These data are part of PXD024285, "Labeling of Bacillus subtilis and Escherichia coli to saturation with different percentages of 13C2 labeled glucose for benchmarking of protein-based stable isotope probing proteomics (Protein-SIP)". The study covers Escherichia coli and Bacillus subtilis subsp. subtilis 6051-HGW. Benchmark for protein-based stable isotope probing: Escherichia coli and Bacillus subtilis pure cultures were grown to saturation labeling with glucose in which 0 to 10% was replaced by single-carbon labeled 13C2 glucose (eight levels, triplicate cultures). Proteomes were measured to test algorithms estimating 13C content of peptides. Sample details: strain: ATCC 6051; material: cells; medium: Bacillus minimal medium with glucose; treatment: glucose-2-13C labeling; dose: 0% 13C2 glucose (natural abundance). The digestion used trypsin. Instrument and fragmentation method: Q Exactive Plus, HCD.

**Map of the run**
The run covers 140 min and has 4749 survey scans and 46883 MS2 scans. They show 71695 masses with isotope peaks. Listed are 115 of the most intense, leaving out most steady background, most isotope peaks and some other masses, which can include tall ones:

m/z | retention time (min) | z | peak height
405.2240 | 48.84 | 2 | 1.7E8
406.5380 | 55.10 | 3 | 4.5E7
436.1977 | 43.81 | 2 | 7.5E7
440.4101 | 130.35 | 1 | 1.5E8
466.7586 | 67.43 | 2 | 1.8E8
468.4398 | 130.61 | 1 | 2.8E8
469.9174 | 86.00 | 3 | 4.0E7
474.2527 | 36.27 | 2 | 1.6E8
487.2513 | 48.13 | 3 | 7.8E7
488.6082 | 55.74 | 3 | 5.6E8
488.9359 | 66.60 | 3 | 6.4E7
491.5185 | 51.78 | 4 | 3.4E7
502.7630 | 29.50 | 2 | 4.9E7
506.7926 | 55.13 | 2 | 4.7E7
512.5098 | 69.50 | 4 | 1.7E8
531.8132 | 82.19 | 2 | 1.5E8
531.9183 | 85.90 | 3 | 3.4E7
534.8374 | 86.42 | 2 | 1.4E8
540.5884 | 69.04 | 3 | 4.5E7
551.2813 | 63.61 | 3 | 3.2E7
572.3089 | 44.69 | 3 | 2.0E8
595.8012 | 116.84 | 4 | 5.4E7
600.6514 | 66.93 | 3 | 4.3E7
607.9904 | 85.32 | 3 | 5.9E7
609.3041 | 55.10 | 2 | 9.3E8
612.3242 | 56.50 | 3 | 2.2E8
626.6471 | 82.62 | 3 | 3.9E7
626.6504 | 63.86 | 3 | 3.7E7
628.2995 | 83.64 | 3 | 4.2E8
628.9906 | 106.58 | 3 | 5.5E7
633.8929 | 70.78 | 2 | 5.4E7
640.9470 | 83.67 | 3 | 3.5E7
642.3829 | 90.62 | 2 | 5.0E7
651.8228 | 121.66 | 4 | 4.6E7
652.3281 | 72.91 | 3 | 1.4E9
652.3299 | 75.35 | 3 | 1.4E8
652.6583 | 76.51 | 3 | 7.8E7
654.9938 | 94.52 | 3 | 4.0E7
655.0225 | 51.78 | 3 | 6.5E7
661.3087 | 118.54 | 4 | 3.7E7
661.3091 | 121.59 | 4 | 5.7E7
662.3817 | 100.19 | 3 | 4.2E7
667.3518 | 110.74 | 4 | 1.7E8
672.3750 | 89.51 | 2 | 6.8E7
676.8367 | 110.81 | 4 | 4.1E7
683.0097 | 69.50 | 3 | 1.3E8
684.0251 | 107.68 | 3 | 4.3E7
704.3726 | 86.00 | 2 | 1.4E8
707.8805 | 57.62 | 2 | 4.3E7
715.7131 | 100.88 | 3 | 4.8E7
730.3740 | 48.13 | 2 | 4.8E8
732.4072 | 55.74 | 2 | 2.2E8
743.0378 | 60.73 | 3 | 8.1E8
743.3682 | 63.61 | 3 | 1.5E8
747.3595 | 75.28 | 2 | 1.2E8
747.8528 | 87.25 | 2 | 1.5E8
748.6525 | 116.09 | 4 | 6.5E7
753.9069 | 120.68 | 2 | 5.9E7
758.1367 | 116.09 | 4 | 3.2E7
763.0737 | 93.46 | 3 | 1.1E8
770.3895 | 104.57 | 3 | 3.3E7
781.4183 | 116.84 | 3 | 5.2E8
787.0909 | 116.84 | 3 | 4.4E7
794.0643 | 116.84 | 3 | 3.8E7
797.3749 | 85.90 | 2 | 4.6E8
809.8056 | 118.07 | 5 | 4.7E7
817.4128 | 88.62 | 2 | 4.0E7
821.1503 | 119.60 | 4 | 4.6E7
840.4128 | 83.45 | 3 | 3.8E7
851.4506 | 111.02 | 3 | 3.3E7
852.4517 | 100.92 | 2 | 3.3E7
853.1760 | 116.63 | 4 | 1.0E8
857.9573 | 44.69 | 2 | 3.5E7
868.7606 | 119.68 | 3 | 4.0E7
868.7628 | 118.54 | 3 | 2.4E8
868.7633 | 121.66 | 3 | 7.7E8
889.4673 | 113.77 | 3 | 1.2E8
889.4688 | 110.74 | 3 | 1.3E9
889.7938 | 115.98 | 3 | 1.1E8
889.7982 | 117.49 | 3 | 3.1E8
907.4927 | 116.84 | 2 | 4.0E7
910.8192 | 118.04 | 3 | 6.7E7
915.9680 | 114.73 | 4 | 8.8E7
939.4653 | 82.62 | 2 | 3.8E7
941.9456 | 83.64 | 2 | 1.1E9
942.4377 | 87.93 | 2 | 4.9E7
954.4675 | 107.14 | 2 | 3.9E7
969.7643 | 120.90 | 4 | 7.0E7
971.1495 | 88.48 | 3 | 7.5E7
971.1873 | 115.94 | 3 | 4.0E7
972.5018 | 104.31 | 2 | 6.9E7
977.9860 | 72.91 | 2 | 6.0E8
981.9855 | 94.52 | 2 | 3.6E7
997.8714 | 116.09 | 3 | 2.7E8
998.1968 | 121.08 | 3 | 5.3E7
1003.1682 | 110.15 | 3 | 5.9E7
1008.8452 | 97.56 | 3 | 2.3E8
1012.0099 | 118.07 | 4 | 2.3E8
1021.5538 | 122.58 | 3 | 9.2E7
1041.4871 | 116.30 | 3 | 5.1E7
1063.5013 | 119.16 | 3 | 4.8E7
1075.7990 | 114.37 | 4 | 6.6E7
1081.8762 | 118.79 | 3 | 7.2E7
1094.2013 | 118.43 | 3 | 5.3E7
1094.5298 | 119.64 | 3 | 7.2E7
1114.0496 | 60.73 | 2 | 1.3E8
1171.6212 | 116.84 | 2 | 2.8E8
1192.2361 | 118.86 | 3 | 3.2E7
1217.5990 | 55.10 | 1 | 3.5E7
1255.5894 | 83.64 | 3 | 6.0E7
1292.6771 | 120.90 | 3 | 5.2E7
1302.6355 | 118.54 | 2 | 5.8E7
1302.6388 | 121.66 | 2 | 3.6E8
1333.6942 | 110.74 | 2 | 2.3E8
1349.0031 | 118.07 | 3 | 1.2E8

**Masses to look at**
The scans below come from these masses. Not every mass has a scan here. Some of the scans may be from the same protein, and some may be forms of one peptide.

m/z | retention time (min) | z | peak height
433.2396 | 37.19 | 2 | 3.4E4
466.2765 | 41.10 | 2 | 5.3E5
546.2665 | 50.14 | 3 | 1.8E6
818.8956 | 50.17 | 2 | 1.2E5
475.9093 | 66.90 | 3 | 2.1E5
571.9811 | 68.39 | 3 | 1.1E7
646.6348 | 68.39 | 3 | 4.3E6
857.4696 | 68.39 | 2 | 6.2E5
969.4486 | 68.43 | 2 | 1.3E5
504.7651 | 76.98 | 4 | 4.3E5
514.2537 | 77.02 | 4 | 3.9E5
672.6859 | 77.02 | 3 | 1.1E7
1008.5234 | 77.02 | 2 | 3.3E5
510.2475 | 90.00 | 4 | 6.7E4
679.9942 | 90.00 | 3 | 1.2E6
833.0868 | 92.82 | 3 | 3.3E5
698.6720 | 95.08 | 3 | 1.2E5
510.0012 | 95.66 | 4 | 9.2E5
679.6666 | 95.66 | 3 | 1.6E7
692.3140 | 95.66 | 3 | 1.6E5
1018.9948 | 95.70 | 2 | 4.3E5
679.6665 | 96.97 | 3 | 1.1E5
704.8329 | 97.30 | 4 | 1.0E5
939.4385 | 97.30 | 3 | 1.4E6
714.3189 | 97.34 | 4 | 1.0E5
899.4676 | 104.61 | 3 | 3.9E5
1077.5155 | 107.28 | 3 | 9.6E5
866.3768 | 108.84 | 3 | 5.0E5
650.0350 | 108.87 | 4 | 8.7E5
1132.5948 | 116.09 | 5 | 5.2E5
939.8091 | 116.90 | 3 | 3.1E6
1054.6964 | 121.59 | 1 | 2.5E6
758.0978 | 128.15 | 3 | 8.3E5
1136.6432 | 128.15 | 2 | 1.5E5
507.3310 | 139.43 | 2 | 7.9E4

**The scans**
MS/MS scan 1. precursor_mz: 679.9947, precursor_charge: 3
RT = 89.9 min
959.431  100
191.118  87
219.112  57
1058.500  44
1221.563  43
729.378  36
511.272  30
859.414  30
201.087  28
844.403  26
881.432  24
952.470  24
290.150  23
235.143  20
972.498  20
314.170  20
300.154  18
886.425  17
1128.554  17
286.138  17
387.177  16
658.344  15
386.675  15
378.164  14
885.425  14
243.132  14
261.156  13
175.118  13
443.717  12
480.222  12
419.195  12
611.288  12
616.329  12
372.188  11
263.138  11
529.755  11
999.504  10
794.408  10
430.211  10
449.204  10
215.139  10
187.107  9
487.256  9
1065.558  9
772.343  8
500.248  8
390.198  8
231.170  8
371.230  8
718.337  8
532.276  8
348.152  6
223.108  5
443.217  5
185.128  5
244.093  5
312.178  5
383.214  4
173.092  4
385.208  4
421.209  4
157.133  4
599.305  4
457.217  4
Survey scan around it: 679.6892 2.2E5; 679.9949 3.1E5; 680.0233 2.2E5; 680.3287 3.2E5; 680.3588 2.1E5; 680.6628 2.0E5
Best candidate: AFAELADVYVN(deam)DAFGAAHR (secure)
Peak labels:
959.431  100 = y9
191.118  87 = a2
219.112  57 = b2
1058.500  44 = y10
1221.563  43 = y11
729.378  36 = y7
511.272  30 = y5
859.414  30 = ?
201.087  28 = int(AE)
844.403  26 = y8
881.432  24 = ?
952.470  24 = ?
290.150  23 = b3
235.143  20 = int(VY-28)
972.498  20 = ?
314.170  20 = int(AEL)
300.154  18 = int(LAD)
886.425  17 = ?
1128.554  17 = ?
286.138  17 = int(ADV)
387.177  16 = ?
658.344  15 = y6
386.675  15 = ?
378.164  14 = int(DVY)
885.425  14 = ?
243.132  14 = int(EL)
261.156  13 = ?
175.118  13 = y1
443.717  12 = ?
480.222  12 = y9^2
419.195  12 = b4
611.288  12 = y11^2
616.329  12 = ?
372.188  11 = ?
263.138  11 = int(VY)
529.755  11 = y10^2
999.504  10 = ?
794.408  10 = ?
430.211  10 = ?
449.204  10 = int(ADVY)
215.139  10 = int(EL-28)
187.107  9 = ?
487.256  9 = ?
1065.558  9 = ?
772.343  8 = ?
500.248  8 = ?
390.198  8 = ?
231.170  8 = ?
371.230  8 = ?
718.337  8 = b7
532.276  8 = b5
348.152  6 = int(FAE)
223.108  5 = ?
443.217  5 = ?
185.128  5 = int(LA)
244.093  5 = ?
312.178  5 = y2
383.214  4 = y3
173.092  4 = int(AE-28)
385.208  4 = int(AELA)
421.209  4 = ?
157.133  4 = int(LA-28)
599.305  4 = ?
457.217  4 = ?

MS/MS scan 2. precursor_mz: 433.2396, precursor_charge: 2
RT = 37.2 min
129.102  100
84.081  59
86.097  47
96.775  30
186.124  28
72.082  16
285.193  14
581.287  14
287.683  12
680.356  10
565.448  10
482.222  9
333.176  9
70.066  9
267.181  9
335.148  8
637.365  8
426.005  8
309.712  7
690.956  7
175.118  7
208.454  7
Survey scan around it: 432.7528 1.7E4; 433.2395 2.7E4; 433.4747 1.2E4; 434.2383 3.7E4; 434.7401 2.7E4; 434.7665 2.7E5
Best candidate: GKVVFC(cam)R (secure)
Peak labels:
129.102  100 = ?
84.081  59 = immonium K-17
86.097  47 = ?
96.775  30 = ?
186.124  28 = b2
72.082  16 = immonium V
285.193  14 = b3
581.287  14 = y4
287.683  12 = ?
680.356  10 = y5
565.448  10 = ?
482.222  9 = y3
333.176  9 = ?
70.066  9 = ?
267.181  9 = b3-18
335.148  8 = y2
637.365  8 = ?
426.005  8 = ?
309.712  7 = ?
690.956  7 = ?
175.118  7 = y1
208.454  7 = ?

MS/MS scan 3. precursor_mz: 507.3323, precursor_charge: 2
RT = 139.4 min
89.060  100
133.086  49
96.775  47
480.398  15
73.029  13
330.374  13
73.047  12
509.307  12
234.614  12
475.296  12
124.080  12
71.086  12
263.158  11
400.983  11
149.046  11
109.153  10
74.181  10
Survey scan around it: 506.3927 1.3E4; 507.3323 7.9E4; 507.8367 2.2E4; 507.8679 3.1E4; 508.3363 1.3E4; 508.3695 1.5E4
Best candidate: not identified

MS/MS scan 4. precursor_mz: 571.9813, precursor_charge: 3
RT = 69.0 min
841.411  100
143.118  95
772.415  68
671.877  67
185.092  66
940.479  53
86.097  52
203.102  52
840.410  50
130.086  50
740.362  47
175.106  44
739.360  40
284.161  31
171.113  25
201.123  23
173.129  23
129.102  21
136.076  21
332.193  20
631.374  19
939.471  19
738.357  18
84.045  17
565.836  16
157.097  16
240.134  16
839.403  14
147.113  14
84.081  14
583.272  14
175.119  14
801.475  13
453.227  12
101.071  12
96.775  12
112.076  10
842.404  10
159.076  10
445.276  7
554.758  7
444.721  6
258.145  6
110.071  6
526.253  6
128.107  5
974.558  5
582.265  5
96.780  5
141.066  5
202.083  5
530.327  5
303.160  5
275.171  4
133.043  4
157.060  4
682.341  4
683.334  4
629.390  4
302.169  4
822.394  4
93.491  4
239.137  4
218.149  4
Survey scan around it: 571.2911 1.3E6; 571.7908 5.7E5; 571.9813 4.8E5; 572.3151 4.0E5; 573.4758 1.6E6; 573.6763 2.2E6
Best candidate: AVSNPDRPFTAIIGGAK (secure)
Peak labels:
841.411  100 = ?
143.118  95 = a2
772.415  68 = y15^2
671.877  67 = y13^2
185.092  66 = ?
940.479  53 = ?
86.097  52 = immonium L/I
203.102  52 = ?
840.410  50 = ?
130.086  50 = y1-17
740.362  47 = b7
175.106  44 = ?
739.360  40 = ?
284.161  31 = ?
171.113  25 = b2
201.123  23 = y2-17
173.129  23 = ?
129.102  21 = y1-18
136.076  21 = ?
332.193  20 = y4
631.374  19 = ?
939.471  19 = ?
738.357  18 = ?
84.045  17 = ?
565.836  16 = y11^2
157.097  16 = ?
240.134  16 = b3-18
839.403  14 = ?
147.113  14 = y1
84.081  14 = immonium K-17
583.272  14 = ?
175.119  14 = ?
801.475  13 = ?
453.227  12 = ?
101.071  12 = ?
96.775  12 = ?
112.076  10 = ?
842.404  10 = ?
159.076  10 = ?
445.276  7 = y5
554.758  7 = ?
444.721  6 = ?
258.145  6 = b3
110.071  6 = ?
526.253  6 = ?
128.107  5 = ?
974.558  5 = y10
582.265  5 = ?
96.780  5 = ?
141.066  5 = ?
202.083  5 = ?
530.327  5 = ?
303.160  5 = ?
275.171  4 = y3
133.043  4 = ?
157.060  4 = ?
682.341  4 = ?
683.334  4 = ?
629.390  4 = y7
302.169  4 = ?
822.394  4 = ?
93.491  4 = ?
239.137  4 = ?
218.149  4 = y2

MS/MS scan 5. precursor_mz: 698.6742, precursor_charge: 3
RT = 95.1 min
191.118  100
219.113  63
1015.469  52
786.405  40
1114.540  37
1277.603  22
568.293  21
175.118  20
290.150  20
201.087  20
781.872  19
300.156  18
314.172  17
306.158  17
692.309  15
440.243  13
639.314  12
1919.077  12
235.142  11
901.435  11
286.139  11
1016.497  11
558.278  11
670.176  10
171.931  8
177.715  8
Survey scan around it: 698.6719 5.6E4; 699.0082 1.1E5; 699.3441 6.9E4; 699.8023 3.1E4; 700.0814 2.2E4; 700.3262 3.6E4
Compared with scan 1, the neutral mass is about 56.04 Da heavier. Recurring here: that scan's b2, b3 and y1. Shifted by that mass, divided by the ion's charge: scan 1's y9 to 1015.469, y10 to 1114.540, y11 to 1277.603, y11^2 to 639.314.
Best candidate: AFAELADVYVNDAFGAAH(cam)R (favoured)
Peak labels:
191.118  100 = a2
219.113  63 = b2
1015.469  52 = y9
786.405  40 = y7
1114.540  37 = y10
1277.603  22 = y11
568.293  21 = y5
175.118  20 = y1
290.150  20 = b3
201.087  20 = int(AE)
781.872  19 = y14^2
300.156  18 = int(LAD)
314.172  17 = int(AEL)
306.158  17 = ?
692.309  15 = ?
440.243  13 = y3
639.314  12 = y11^2
1919.077  12 = ?
235.142  11 = ?
901.435  11 = y8
286.139  11 = int(ADV)
1016.497  11 = ?
558.278  11 = ?
670.176  10 = ?
171.931  8 = ?
177.715  8 = ?

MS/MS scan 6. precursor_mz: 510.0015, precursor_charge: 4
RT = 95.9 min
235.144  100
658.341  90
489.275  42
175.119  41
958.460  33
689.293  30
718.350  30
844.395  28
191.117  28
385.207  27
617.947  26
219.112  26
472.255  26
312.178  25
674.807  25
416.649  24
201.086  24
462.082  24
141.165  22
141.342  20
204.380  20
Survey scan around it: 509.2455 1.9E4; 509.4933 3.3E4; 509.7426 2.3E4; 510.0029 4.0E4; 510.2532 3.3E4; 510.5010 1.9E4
Compared with scan 1, the neutral mass is about 0.99 Da lighter. Recurring here: scan 1's b2, b7, y1, y2, y6 and y8. Shifted by that mass: that scan's y9 to 958.460.
Best candidate: AFAELADVYVNDAFGAAHR (probable)
Peak labels:
235.144  100 = ?
658.341  90 = y6
489.275  42 = ?
175.119  41 = y1
958.460  33 = y9
689.293  30 = ?
718.350  30 = b7
844.395  28 = y8
191.117  28 = a2
385.207  27 = int(AELA)
617.947  26 = ?
219.112  26 = b2
472.255  26 = ?
312.178  25 = y2
674.807  25 = ?
416.649  24 = ?
201.086  24 = int(AE)
462.082  24 = ?
141.165  22 = ?
141.342  20 = ?
204.380  20 = ?

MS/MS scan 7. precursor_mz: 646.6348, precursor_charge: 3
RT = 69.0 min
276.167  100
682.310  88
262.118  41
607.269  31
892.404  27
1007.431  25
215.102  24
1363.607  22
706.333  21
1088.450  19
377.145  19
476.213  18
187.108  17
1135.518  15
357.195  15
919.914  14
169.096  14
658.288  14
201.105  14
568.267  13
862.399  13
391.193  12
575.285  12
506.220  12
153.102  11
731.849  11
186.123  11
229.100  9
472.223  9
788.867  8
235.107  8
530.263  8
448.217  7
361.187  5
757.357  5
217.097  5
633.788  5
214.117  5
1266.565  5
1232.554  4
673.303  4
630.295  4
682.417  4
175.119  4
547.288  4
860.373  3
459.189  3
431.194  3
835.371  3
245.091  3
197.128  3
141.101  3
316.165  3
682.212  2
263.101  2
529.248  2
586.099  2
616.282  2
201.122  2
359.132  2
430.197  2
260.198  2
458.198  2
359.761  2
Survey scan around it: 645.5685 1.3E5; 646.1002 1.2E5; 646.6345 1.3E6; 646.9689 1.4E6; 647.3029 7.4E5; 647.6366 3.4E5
Best candidate: VDFNVPMKDGEVTDDTR (secure)
Peak labels:
276.167  100 = y2
682.310  88 = y12^2
262.118  41 = int(FN)
607.269  31 = y5
892.404  27 = y8
1007.431  25 = y9
215.102  24 = b2
1363.607  22 = y12
706.333  21 = y6
1088.450  19 = ?
377.145  19 = int(DFN)
476.213  18 = b4
187.108  17 = a2
1135.518  15 = y10
357.195  15 = int(PMK)
919.914  14 = y16^2
169.096  14 = ?
658.288  14 = int(PMKDGE)
201.105  14 = int(PM-28)
568.267  13 = y10^2
862.399  13 = y15^2
391.193  12 = y3
575.285  12 = b5
506.220  12 = y4
153.102  11 = ?
731.849  11 = y13^2
186.123  11 = int(NV-28)
229.100  9 = int(PM)
472.223  9 = int(PMKD)
788.867  8 = y14^2
235.107  8 = int(DF-28)
530.263  8 = ?
448.217  7 = a4
361.187  5 = int(FNV)
757.357  5 = ?
217.097  5 = ?
633.788  5 = y11^2
214.117  5 = int(NV)
1266.565  5 = y11
1232.554  4 = b11
673.303  4 = y12-18^2
630.295  4 = ?
682.417  4 = ?
175.119  4 = y1
547.288  4 = a5
860.373  3 = ?
459.189  3 = b4-17
431.194  3 = ?
835.371  3 = y7
245.091  3 = ?
197.128  3 = int(VP)
141.101  3 = ?
316.165  3 = ?
682.212  2 = ?
263.101  2 = int(DF)
529.248  2 = ?
586.099  2 = ?
616.282  2 = ?
201.122  2 = int(VT)
359.132  2 = ?
430.197  2 = ?
260.198  2 = ?
458.198  2 = b4-18
359.761  2 = ?

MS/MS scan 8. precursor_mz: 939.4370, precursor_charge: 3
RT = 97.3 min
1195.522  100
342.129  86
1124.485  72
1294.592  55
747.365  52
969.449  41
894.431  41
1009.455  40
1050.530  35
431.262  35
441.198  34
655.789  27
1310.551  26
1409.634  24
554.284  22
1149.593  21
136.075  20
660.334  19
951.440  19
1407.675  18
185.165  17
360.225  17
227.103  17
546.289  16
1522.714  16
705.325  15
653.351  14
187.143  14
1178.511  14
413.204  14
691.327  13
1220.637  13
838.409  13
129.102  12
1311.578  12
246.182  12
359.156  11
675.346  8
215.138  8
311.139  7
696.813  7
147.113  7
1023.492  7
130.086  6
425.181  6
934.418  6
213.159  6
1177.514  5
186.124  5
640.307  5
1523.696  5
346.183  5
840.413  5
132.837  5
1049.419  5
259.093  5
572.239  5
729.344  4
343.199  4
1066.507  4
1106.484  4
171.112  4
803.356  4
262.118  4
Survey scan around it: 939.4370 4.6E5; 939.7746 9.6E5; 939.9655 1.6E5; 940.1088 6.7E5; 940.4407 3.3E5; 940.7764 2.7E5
Best candidate: EKGVNFYMPEDVLVADDFSNDANVK (secure)
Peak labels:
1195.522  100 = ?
342.129  86 = int(PED)
1124.485  72 = y10
1294.592  55 = y12
747.365  52 = y7
969.449  41 = b8
894.431  41 = y8
1009.455  40 = y9
1050.530  35 = ?
431.262  35 = y4
441.198  34 = int(PEDV)
655.789  27 = b11^2
1310.551  26 = ?
1409.634  24 = b12
554.284  22 = int(PEDVL)
1149.593  21 = ?
136.075  20 = immonium Y
660.334  19 = y6
951.440  19 = b8-18
1407.675  18 = y13
185.165  17 = int(VL-28)
360.225  17 = y3
227.103  17 = int(PE)
546.289  16 = y5
1522.714  16 = b13
705.325  15 = b12^2
653.351  14 = int(PEDVLV)
187.143  14 = ?
1178.511  14 = b10-17
413.204  14 = ?
691.327  13 = ?
1220.637  13 = ?
838.409  13 = b7
129.102  12 = y1-18
1311.578  12 = ?
246.182  12 = y2
359.156  11 = ?
675.346  8 = b6
215.138  8 = ?
311.139  7 = int(FY)
696.813  7 = b12-17^2
147.113  7 = y1
1023.492  7 = ?
130.086  6 = y1-17
425.181  6 = int(NFY)
934.418  6 = ?
213.159  6 = int(VL)
1177.514  5 = ?
186.124  5 = int(KG)
640.307  5 = ?
1523.696  5 = ?
346.183  5 = ?
840.413  5 = ?
132.837  5 = ?
1049.419  5 = ?
259.093  5 = ?
572.239  5 = ?
729.344  4 = y7-18
343.199  4 = y3-17
1066.507  4 = b9
1106.484  4 = y10-18
171.112  4 = int(VA)
803.356  4 = ?
262.118  4 = int(NF)

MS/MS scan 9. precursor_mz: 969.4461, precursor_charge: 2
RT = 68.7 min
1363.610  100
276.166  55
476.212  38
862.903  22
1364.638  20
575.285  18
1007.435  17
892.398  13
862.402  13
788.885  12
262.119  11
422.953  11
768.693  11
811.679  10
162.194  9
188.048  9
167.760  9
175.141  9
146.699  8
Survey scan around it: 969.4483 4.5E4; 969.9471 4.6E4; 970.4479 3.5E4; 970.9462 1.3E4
The same neutral mass as scan 7, at another charge and at about the same time. The peaks in common include scan 7's b4, b5, y2, y8, y9, y12 and y15^2.
Best candidate: VDFNVPMKDGEVTDDTR (probable)
Peak labels:
1363.610  100 = y12
276.166  55 = y2
476.212  38 = b4
862.903  22 = y15^2 13C
1364.638  20 = ?
575.285  18 = b5
1007.435  17 = y9
892.398  13 = y8
862.402  13 = y15^2
788.885  12 = ?
262.119  11 = int(FN)
422.953  11 = ?
768.693  11 = ?
811.679  10 = ?
162.194  9 = ?
188.048  9 = ?
167.760  9 = ?
175.141  9 = ?
146.699  8 = ?

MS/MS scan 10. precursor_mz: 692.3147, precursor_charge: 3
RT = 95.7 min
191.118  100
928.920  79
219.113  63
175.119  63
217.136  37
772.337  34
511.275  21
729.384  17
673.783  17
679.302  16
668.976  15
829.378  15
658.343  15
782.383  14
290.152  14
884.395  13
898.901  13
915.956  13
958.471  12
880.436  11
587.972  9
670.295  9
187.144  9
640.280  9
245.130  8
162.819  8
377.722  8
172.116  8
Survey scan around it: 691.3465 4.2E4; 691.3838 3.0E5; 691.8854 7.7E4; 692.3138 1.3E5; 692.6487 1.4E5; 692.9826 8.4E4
Best candidate: AFAELADVYVNDAFGAAHR with a calcium ion in place of two protons (+37.947 Da); the site is not settled (uncertain)
Peak labels:
191.118  100 = a2
928.920  79 = y17^2
219.113  63 = b2
175.119  63 = y1
217.136  37 = ?
772.337  34 = y14^2
511.275  21 = y5
729.384  17 = y7
673.783  17 = ?
679.302  16 = y12^2
668.976  15 = ?
829.378  15 = ?
658.343  15 = y6
782.383  14 = ?
290.152  14 = b3
884.395  13 = y16-18^2
898.901  13 = ?
915.956  13 = ?
958.471  12 = ?
880.436  11 = ?
587.972  9 = ?
670.295  9 = y12-18^2
187.144  9 = ?
640.280  9 = ?
245.130  8 = ?
162.819  8 = ?
377.722  8 = ?
172.116  8 = ?

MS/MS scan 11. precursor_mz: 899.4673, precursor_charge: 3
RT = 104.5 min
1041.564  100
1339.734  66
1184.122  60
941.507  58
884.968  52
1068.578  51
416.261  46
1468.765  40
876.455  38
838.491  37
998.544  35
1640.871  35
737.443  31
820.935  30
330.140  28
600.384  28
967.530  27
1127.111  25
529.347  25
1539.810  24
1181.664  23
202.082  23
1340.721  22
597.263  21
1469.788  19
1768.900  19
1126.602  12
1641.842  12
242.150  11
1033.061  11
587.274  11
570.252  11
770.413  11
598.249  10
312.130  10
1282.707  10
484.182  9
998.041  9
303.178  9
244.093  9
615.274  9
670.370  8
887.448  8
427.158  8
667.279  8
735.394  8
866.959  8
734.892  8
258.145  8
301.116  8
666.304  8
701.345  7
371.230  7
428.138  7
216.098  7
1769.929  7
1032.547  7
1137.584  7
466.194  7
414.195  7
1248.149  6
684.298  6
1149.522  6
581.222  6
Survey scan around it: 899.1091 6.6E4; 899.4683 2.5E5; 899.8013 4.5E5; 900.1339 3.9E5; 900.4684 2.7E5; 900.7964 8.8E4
Best candidate: NSQDGISLIQTAEGTLTETHAILQR (favoured)
Peak labels:
1041.564  100 = y19^2
1339.734  66 = y12
1184.122  60 = y22^2
941.507  58 = y17^2
884.968  52 = y16^2
1068.578  51 = y9
416.261  46 = y3
1468.765  40 = y13
876.455  38 = y16-17^2
838.491  37 = y7
998.544  35 = ?
1640.871  35 = y15
737.443  31 = y6
820.935  30 = y15^2
330.140  28 = b3
600.384  28 = y5
967.530  27 = y8
1127.111  25 = y21^2 13C
529.347  25 = y4
1539.810  24 = y14
1181.664  23 = y10
202.082  23 = b2
1340.721  22 = ?
597.263  21 = b6-18
1469.788  19 = ?
1768.900  19 = y16
1126.602  12 = y21^2
1641.842  12 = ?
242.150  11 = int(IQ)
1033.061  11 = y19-17^2
587.274  11 = ?
570.252  11 = ?
770.413  11 = y14^2
598.249  10 = b6-17
312.130  10 = b3-18
1282.707  10 = y11
484.182  9 = b5-18
998.041  9 = y18^2
303.178  9 = y2
244.093  9 = int(QD)
615.274  9 = b6
670.370  8 = y12^2
887.448  8 = ?
427.158  8 = b4-18
667.279  8 = ?
735.394  8 = y13^2 13C
866.959  8 = ?
734.892  8 = y13^2
258.145  8 = int(GIS)
301.116  8 = int(QDG)
666.304  8 = ?
701.345  7 = ?
371.230  7 = int(GISL)
428.138  7 = b4-17
216.098  7 = int(SQ)
1769.929  7 = ?
1032.547  7 = y19-18^2
1137.584  7 = ?
466.194  7 = ?
414.195  7 = ?
1248.149  6 = y23^2
684.298  6 = b7-18
1149.522  6 = ?
581.222  6 = ?

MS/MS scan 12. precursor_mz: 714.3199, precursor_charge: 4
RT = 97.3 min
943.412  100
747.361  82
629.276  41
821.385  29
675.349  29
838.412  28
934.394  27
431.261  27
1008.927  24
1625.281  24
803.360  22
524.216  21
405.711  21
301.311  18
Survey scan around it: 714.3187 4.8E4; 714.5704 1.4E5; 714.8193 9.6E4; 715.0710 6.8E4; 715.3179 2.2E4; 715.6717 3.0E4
Best candidate: EKGVNFYMPEDVLVADDFSNDANVK and a calcium ion in place of two protons (+37.947 Da), position not fixed by the fragments (uncertain)
Peak labels:
943.412  100 = y17^2
747.361  82 = y7
629.276  41 = ?
821.385  29 = b7-17
675.349  29 = b6
838.412  28 = b7
934.394  27 = y17-18^2
431.261  27 = y4
1008.927  24 = y18^2
1625.281  24 = ?
803.360  22 = ?
524.216  21 = y9^2
405.711  21 = ?
301.311  18 = ?

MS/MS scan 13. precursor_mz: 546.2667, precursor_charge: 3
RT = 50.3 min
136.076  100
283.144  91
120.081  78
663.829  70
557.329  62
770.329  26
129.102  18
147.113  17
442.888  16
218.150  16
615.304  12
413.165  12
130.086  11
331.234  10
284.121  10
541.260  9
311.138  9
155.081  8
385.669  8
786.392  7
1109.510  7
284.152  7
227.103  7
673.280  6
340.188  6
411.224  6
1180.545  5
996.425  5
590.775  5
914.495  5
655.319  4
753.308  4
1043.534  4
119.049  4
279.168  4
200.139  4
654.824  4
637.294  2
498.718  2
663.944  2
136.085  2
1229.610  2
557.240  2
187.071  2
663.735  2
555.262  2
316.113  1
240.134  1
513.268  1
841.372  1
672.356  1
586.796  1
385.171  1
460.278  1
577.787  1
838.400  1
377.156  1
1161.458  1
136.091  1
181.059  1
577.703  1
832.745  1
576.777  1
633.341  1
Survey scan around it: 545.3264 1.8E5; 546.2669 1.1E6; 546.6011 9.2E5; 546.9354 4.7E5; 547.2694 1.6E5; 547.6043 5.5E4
Best candidate: FYPGEEKNDPELAK (secure)
Peak labels:
136.076  100 = immonium Y
283.144  91 = a2
120.081  78 = immonium F
663.829  70 = y12^2
557.329  62 = y5
770.329  26 = ?
129.102  18 = y1-18
147.113  17 = y1
442.888  16 = y12^3
218.150  16 = y2
615.304  12 = y11^2
413.165  12 = int(PGEE)
130.086  11 = y1-17
331.234  10 = y3
284.121  10 = ?
541.260  9 = int(PGEEK)
311.138  9 = b2
155.081  8 = int(PG)
385.669  8 = ?
786.392  7 = y7
1109.510  7 = ?
284.152  7 = ?
227.103  7 = int(PE)
673.280  6 = ?
340.188  6 = int(PEL)
411.224  6 = int(PELA)
1180.545  5 = ?
996.425  5 = ?
590.775  5 = ?
914.495  5 = y8
655.319  4 = ?
753.308  4 = ?
1043.534  4 = y9
119.049  4 = ?
279.168  4 = y5^2
200.139  4 = y2-18
654.824  4 = y12-18^2
637.294  2 = ?
498.718  2 = ?
663.944  2 = ?
136.085  2 = ?
1229.610  2 = y11
557.240  2 = ?
187.071  2 = int(GE)
663.735  2 = ?
555.262  2 = ?
316.113  1 = int(GEE)
240.134  1 = ?
513.268  1 = y9-18^2
841.372  1 = ?
672.356  1 = y6
586.796  1 = y10^2
385.171  1 = ?
460.278  1 = y4
577.787  1 = y10-18^2
838.400  1 = ?
377.156  1 = ?
1161.458  1 = ?
136.091  1 = ?
181.059  1 = ?
577.703  1 = ?
832.745  1 = ?
576.777  1 = ?
633.341  1 = ?

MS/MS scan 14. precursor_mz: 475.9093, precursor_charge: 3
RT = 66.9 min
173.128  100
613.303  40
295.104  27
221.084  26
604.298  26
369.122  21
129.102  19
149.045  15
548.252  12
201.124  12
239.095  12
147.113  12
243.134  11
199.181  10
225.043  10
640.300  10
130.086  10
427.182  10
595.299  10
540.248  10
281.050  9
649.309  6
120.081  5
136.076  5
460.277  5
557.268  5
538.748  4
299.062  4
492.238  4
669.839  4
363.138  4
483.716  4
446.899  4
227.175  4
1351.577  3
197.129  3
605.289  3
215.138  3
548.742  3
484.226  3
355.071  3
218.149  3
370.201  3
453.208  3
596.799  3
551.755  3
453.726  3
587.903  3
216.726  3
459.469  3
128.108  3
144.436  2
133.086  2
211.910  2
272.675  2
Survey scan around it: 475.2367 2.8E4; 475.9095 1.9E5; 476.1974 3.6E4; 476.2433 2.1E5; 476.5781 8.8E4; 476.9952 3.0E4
Best candidate: SLLEEDKIELAK, carrying a calcium ion in place of two protons (+37.947 Da) at an undetermined site (probable)
Peak labels:
173.128  100 = a2
613.303  40 = y10^2
295.104  27 = ?
221.084  26 = ?
604.298  26 = y10-18^2
369.122  21 = ?
129.102  19 = y1-18
149.045  15 = ?
548.252  12 = b9^2
201.124  12 = b2
239.095  12 = ?
147.113  12 = y1
243.134  11 = int(LE)
199.181  10 = int(LL-28)
225.043  10 = ?
640.300  10 = b11^2
130.086  10 = y1-17
427.182  10 = b7^2
595.299  10 = ?
540.248  10 = ?
281.050  9 = ?
649.309  6 = ?
120.081  5 = ?
136.076  5 = ?
460.277  5 = y4
557.268  5 = ?
538.748  4 = ?
299.062  4 = ?
492.238  4 = y8^2
669.839  4 = y11^2
363.138  4 = ?
483.716  4 = ?
446.899  4 = y11^3
227.175  4 = int(LL)
1351.577  3 = ?
197.129  3 = ?
605.289  3 = ?
215.138  3 = int(LE-28)
548.742  3 = ?
484.226  3 = ?
355.071  3 = ?
218.149  3 = y2
370.201  3 = ?
453.208  3 = ?
596.799  3 = ?
551.755  3 = ?
453.726  3 = ?
587.903  3 = ?
216.726  3 = ?
459.469  3 = ?
128.108  3 = ?
144.436  2 = ?
133.086  2 = ?
211.910  2 = ?
272.675  2 = ?

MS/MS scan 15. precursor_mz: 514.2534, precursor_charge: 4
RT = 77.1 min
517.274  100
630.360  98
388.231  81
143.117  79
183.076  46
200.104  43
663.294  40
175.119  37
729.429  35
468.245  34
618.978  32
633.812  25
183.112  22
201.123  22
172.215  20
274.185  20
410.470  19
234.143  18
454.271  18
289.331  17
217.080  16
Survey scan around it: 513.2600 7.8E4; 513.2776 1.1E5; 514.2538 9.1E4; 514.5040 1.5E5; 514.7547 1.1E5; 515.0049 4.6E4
Best candidate: AQISEMKDGDVLVLENVR plus a calcium ion in place of two protons (+37.947 Da), site not determined (uncertain)
Peak labels:
517.274  100 = y4
630.360  98 = y5
388.231  81 = y3
143.117  79 = ?
183.076  46 = b2-17
200.104  43 = b2
663.294  40 = b12^2
175.119  37 = y1
729.429  35 = y6
468.245  34 = ?
618.978  32 = y16^3
633.812  25 = y11^2
183.112  22 = int(IS-18)
201.123  22 = int(IS)
172.215  20 = ?
274.185  20 = y2
410.470  19 = ?
234.143  18 = ?
454.271  18 = ?
289.331  17 = ?
217.080  16 = ?

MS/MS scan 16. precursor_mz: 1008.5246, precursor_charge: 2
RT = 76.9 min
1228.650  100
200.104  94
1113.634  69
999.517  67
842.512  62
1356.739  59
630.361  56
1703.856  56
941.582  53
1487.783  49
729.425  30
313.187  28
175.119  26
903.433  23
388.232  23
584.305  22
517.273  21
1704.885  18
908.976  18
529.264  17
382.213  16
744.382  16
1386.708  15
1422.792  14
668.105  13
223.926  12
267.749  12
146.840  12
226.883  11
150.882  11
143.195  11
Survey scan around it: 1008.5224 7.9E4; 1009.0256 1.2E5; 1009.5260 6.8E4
Best candidate: AQISEMKDGDVLVLENVR (secure)
Peak labels:
1228.650  100 = y11
200.104  94 = b2
1113.634  69 = y10
999.517  67 = precursor-18^2
842.512  62 = y7
1356.739  59 = y12
630.361  56 = y5
1703.856  56 = y15
941.582  53 = y8
1487.783  49 = y13
729.425  30 = y6
313.187  28 = b3
175.119  26 = y1
903.433  23 = b8
388.232  23 = y3
584.305  22 = ?
517.273  21 = y4
1704.885  18 = ?
908.976  18 = y16^2
529.264  17 = b5
382.213  16 = b4-18
744.382  16 = ?
1386.708  15 = b13
1422.792  14 = ?
668.105  13 = ?
223.926  12 = ?
267.749  12 = ?
146.840  12 = ?
226.883  11 = ?
150.882  11 = ?
143.195  11 = ?

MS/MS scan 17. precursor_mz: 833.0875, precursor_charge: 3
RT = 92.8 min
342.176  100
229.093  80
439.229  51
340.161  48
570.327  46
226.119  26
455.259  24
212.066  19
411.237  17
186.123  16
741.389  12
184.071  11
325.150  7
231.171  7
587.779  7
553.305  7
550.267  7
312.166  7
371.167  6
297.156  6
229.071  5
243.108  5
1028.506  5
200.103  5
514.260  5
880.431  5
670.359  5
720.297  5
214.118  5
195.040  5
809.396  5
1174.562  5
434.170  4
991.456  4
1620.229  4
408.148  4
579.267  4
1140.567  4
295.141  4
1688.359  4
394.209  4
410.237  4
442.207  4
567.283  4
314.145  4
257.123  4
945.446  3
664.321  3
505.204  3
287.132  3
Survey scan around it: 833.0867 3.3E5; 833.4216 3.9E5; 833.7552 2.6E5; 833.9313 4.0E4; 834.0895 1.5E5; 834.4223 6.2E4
Best candidate: none found

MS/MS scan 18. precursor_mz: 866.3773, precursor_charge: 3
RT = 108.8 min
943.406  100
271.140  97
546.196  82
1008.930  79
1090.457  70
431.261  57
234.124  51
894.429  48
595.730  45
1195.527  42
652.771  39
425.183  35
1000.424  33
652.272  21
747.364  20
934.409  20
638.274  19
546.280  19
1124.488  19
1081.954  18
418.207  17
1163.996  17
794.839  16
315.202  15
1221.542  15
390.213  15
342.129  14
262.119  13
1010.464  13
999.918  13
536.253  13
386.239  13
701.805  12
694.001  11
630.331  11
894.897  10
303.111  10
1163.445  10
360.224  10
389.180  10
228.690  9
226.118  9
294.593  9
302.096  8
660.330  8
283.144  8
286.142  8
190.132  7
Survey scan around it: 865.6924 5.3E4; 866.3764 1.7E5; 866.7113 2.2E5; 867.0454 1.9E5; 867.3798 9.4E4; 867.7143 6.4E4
Relative to scan 8, the neutral mass is about 219.18 Da lighter. The peaks in common include that scan's y3, y4, y5, y6, y7, y8 and y10.
Best candidate: GVNFYMPEDVLVADDFSNDANVK and a calcium ion in place of two protons (+37.947 Da), position not fixed by the fragments (probable)
Peak labels:
943.406  100 = y17^2
271.140  97 = b3
546.196  82 = ?
1008.930  79 = y18^2
1090.457  70 = y19^2
431.261  57 = y4
234.124  51 = int(NF-28)
894.429  48 = y8
595.730  45 = ?
1195.527  42 = y11
652.771  39 = ?
425.183  35 = int(NFY)
1000.424  33 = y18-17^2
652.272  21 = ?
747.364  20 = y7
934.409  20 = y17-18^2
638.274  19 = ?
546.280  19 = y5
1124.488  19 = y10
1081.954  18 = y19-17^2
418.207  17 = b4
1163.996  17 = y20^2
794.839  16 = ?
315.202  15 = ?
1221.542  15 = ?
390.213  15 = a4
342.129  14 = ?
262.119  13 = int(NF)
1010.464  13 = ?
999.918  13 = y18-18^2
536.253  13 = ?
386.239  13 = ?
701.805  12 = ?
694.001  11 = ?
630.331  11 = ?
894.897  10 = y16^2
303.111  10 = ?
1163.445  10 = ?
360.224  10 = y3
389.180  10 = ?
228.690  9 = ?
226.118  9 = ?
294.593  9 = ?
302.096  8 = int(ADD)
660.330  8 = y6
283.144  8 = ?
286.142  8 = int(VAD)
190.132  7 = ?

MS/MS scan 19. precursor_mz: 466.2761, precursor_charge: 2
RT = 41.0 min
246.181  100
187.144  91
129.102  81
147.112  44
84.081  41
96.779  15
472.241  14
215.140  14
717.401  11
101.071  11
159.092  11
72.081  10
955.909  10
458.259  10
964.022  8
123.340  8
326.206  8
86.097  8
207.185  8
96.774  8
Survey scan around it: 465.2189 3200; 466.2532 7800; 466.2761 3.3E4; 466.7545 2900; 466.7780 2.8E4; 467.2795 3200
Best candidate: TLKDIDVK (probable)
Peak labels:
246.181  100 = y2
187.144  91 = a2
129.102  81 = y1-18
147.112  44 = y1
84.081  41 = immonium K-17
96.779  15 = ?
472.241  14 = int(KDID)
215.140  14 = b2
717.401  11 = ?
101.071  11 = ?
159.092  11 = ?
72.081  10 = immonium V
955.909  10 = ?
458.259  10 = b4
964.022  8 = ?
123.340  8 = ?
326.206  8 = b3-17
86.097  8 = immonium L/I
207.185  8 = ?
96.774  8 = ?

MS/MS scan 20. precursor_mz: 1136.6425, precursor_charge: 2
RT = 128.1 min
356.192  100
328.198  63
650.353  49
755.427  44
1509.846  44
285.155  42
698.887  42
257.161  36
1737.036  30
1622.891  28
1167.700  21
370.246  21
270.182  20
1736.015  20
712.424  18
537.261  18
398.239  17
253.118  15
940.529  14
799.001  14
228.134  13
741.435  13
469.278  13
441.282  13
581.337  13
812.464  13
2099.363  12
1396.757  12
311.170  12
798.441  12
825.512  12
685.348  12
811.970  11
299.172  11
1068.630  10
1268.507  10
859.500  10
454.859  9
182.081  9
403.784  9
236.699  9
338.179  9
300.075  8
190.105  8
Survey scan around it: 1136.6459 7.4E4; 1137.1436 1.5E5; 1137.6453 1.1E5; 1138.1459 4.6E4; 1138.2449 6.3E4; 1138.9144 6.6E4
Best candidate: IGVIESLLDKVDNLIIGGGLAY (secure)
Peak labels:
356.192  100 = ?
328.198  63 = ?
650.353  49 = y7
755.427  44 = b14^2
1509.846  44 = b14
285.155  42 = int(IGGG)
698.887  42 = b13^2
257.161  36 = ?
1737.036  30 = ?
1622.891  28 = ?
1167.700  21 = b11
370.246  21 = ?
270.182  20 = b3
1736.015  20 = b16
712.424  18 = b7
537.261  18 = y6
398.239  17 = ?
253.118  15 = y2
940.529  14 = b9
799.001  14 = ?
228.134  13 = int(NL)
741.435  13 = ?
469.278  13 = ?
441.282  13 = ?
581.337  13 = b6-18
812.464  13 = ?
2099.363  12 = ?
1396.757  12 = b13
311.170  12 = ?
798.441  12 = ?
825.512  12 = b8
685.348  12 = ?
811.970  11 = b15^2
299.172  11 = int(GGLA)
1068.630  10 = b10
1268.507  10 = ?
859.500  10 = b16-18^2
454.859  9 = ?
182.081  9 = y1
403.784  9 = ?
236.699  9 = ?
338.179  9 = ?
300.075  8 = ?
190.105  8 = ?

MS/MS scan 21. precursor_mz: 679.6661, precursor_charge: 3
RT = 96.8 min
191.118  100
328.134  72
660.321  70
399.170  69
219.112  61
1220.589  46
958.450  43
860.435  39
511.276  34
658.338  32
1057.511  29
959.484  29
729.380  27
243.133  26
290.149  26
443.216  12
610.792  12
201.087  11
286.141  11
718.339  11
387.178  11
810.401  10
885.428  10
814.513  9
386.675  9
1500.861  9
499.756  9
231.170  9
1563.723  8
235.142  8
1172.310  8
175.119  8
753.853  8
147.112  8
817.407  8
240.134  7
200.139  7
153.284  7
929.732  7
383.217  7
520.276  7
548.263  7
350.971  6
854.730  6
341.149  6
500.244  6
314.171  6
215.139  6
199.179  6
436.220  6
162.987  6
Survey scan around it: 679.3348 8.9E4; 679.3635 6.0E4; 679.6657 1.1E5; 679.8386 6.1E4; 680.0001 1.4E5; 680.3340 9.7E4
Same neutral mass as scan 6, at another charge. The peaks in common include scan 6's b2, b7, y1, y6 and y9.
Best candidate: AFAELADVYVNDAFGAAHR (secure)
Peak labels:
191.118  100 = a2
328.134  72 = ?
660.321  70 = y12^2
399.170  69 = ?
219.112  61 = b2
1220.589  46 = y11
958.450  43 = y9
860.435  39 = ?
511.276  34 = y5
658.338  32 = y6
1057.511  29 = y10
959.484  29 = ?
729.380  27 = y7
243.133  26 = int(EL)
290.149  26 = b3
443.216  12 = ?
610.792  12 = y11^2
201.087  11 = int(AE)
286.141  11 = int(ADV)
718.339  11 = b7
387.178  11 = ?
810.401  10 = ?
885.428  10 = ?
814.513  9 = ?
386.675  9 = ?
1500.861  9 = ?
499.756  9 = ?
231.170  9 = ?
1563.723  8 = ?
235.142  8 = ?
1172.310  8 = ?
175.119  8 = y1
753.853  8 = ?
147.112  8 = ?
817.407  8 = b8
240.134  7 = ?
200.139  7 = ?
153.284  7 = ?
929.732  7 = ?
383.217  7 = y3
520.276  7 = ?
548.263  7 = ?
350.971  6 = ?
854.730  6 = ?
341.149  6 = ?
500.244  6 = ?
314.171  6 = int(AEL)
215.139  6 = int(EL-28)
199.179  6 = ?
436.220  6 = ?
162.987  6 = ?

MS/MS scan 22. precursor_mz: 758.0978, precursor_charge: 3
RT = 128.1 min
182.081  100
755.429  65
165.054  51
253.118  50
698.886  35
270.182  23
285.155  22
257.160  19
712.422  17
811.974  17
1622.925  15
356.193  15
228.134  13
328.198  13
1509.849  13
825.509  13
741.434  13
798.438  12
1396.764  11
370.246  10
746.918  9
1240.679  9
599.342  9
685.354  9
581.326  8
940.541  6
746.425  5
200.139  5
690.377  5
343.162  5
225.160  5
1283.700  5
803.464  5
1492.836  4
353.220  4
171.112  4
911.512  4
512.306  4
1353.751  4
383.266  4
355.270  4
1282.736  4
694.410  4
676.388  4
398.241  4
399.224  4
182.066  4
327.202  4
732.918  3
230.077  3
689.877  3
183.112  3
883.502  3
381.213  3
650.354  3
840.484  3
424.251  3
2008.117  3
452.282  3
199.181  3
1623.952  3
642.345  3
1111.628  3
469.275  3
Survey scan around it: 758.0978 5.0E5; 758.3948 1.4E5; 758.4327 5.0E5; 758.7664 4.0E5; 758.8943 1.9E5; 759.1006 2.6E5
Same neutral mass as scan 20, at another charge and at about the same time. Shared peaks include scan 20's b13, b13^2, b14, b14^2, b15^2, y1, y2 and y7.
Best candidate: IGVIESLLDKVDNLIIGGGLAY (secure)
Peak labels:
182.081  100 = y1
755.429  65 = b14^2
165.054  51 = ?
253.118  50 = y2
698.886  35 = b13^2
270.182  23 = b3
285.155  22 = int(IGGG)
257.160  19 = ?
712.422  17 = b7
811.974  17 = b15^2
1622.925  15 = b15
356.193  15 = ?
228.134  13 = int(NL)
328.198  13 = ?
1509.849  13 = b14
825.509  13 = b8
741.434  13 = ?
798.438  12 = ?
1396.764  11 = b13
370.246  10 = ?
746.918  9 = b14-17^2
1240.679  9 = ?
599.342  9 = b6
685.354  9 = ?
581.326  8 = b6-18
940.541  6 = b9
746.425  5 = b14-18^2
200.139  5 = int(NL-28)
690.377  5 = b13-17^2
343.162  5 = int(DNL)
225.160  5 = ?
1283.700  5 = ?
803.464  5 = b15-17^2
1492.836  4 = b14-17
353.220  4 = ?
171.112  4 = b2
911.512  4 = ?
512.306  4 = b5
1353.751  4 = ?
383.266  4 = b4
355.270  4 = a4
1282.736  4 = b12
694.410  4 = b7-18
676.388  4 = ?
398.241  4 = ?
399.224  4 = int(GVIE)
182.066  4 = ?
327.202  4 = ?
732.918  3 = ?
230.077  3 = int(DN)
689.877  3 = b13-18^2
183.112  3 = ?
883.502  3 = ?
381.213  3 = ?
650.354  3 = y7
840.484  3 = ?
424.251  3 = ?
2008.117  3 = ?
452.282  3 = ?
199.181  3 = ?
1623.952  3 = ?
642.345  3 = ?
1111.628  3 = ?
469.275  3 = ?

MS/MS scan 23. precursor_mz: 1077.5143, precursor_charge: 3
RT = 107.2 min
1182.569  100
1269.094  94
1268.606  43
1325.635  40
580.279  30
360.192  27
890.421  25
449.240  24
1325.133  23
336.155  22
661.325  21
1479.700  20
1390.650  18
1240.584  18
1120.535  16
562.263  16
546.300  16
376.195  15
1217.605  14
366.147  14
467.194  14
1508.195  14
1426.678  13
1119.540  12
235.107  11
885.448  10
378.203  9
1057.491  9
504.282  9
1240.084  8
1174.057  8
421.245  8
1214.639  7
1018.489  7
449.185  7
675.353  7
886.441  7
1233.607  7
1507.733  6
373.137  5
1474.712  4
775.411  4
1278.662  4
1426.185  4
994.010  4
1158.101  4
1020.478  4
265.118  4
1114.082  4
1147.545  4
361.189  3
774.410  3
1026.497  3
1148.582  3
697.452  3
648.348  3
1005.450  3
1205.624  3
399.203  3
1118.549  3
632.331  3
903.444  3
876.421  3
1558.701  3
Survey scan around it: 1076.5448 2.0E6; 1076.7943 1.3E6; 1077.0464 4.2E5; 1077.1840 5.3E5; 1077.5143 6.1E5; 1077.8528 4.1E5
Best candidate: not identified

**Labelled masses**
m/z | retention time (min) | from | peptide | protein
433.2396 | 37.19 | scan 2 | GKVVFC(cam)R | pgk
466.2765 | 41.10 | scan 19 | TLKDIDVK | pgk
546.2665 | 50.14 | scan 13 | FYPGEEKNDPELAK | pgk
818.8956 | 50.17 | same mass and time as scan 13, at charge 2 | FYPGEEKNDPELAK | pgk
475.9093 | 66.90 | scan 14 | SLLEEDKIELAK with a calcium ion in place of two protons (+37.947 Da) (unlocalised) | pgk
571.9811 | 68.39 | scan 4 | AVSNPDRPFTAIIGGAK | pgk
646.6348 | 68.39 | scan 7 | VDFNVPMKDGEVTDDTR | pgk
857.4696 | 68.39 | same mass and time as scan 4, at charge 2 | AVSNPDRPFTAIIGGAK | pgk
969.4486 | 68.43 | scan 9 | VDFNVPMKDGEVTDDTR | pgk
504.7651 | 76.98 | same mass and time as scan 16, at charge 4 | AQISEMKDGDVLVLENVR | pgk
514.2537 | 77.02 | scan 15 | AQISEMKDGDVLVLENVR with a calcium ion in place of two protons (+37.947 Da); the site is not settled (only a guess) | pgk, if the peptide is right
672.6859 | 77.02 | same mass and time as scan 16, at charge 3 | AQISEMKDGDVLVLENVR | pgk
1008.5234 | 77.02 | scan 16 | AQISEMKDGDVLVLENVR | pgk
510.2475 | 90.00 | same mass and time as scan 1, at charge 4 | AFAELADVYVN(deam)DAFGAAHR | pgk
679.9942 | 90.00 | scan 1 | AFAELADVYVN(deam)DAFGAAHR | pgk
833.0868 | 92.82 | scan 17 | unlabelled | -
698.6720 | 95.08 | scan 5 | AFAELADVYVNDAFGAAH(cam)R (uncertain) | pgk, if the peptide is right
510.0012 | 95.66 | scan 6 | AFAELADVYVNDAFGAAHR | pgk
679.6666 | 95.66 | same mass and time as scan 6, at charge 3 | AFAELADVYVNDAFGAAHR | pgk
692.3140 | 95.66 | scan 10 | AFAELADVYVNDAFGAAHR + a calcium ion in place of two protons (+37.947 Da) (site open) (only a guess) | pgk, if the peptide is right
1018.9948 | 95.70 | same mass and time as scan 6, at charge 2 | AFAELADVYVNDAFGAAHR | pgk
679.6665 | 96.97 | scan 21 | AFAELADVYVNDAFGAAHR | pgk
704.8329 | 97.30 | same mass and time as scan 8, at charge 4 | EKGVNFYMPEDVLVADDFSNDANVK | pgk
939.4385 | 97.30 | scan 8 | EKGVNFYMPEDVLVADDFSNDANVK | pgk
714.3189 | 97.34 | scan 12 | EKGVNFYMPEDVLVADDFSNDANVK + a calcium ion in place of two protons (+37.947 Da) (site open) (only a guess) | pgk, if the peptide is right
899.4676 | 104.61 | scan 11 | NSQDGISLIQTAEGTLTETHAILQR (uncertain) | -
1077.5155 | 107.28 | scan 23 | unlabelled | -
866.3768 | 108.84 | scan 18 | GVNFYMPEDVLVADDFSNDANVK with a calcium ion in place of two protons (+37.947 Da); the site is not settled | pgk
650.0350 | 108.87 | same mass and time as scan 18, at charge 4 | GVNFYMPEDVLVADDFSNDANVK with a calcium ion in place of two protons (+37.947 Da) (unlocalised) | pgk
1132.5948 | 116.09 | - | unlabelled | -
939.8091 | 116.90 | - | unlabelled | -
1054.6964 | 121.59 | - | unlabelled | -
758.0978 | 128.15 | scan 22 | IGVIESLLDKVDNLIIGGGLAY | pgk
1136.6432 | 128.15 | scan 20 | IGVIESLLDKVDNLIIGGGLAY | pgk
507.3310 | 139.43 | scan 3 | unlabelled | -

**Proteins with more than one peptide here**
- Scans 1, 2, 4, 6, 7, 8, 9, 13, 14, 16, 18, 19, 20, 21 and 22: 11 peptides of Phosphoglycerate kinase (pgk, P40924). These scans cover residues 5-36, 101-151, 181-197, 202-223, 236-247 and 255-279 of its 394 residues. Scans 5, 10, 12 and 15 may belong here too.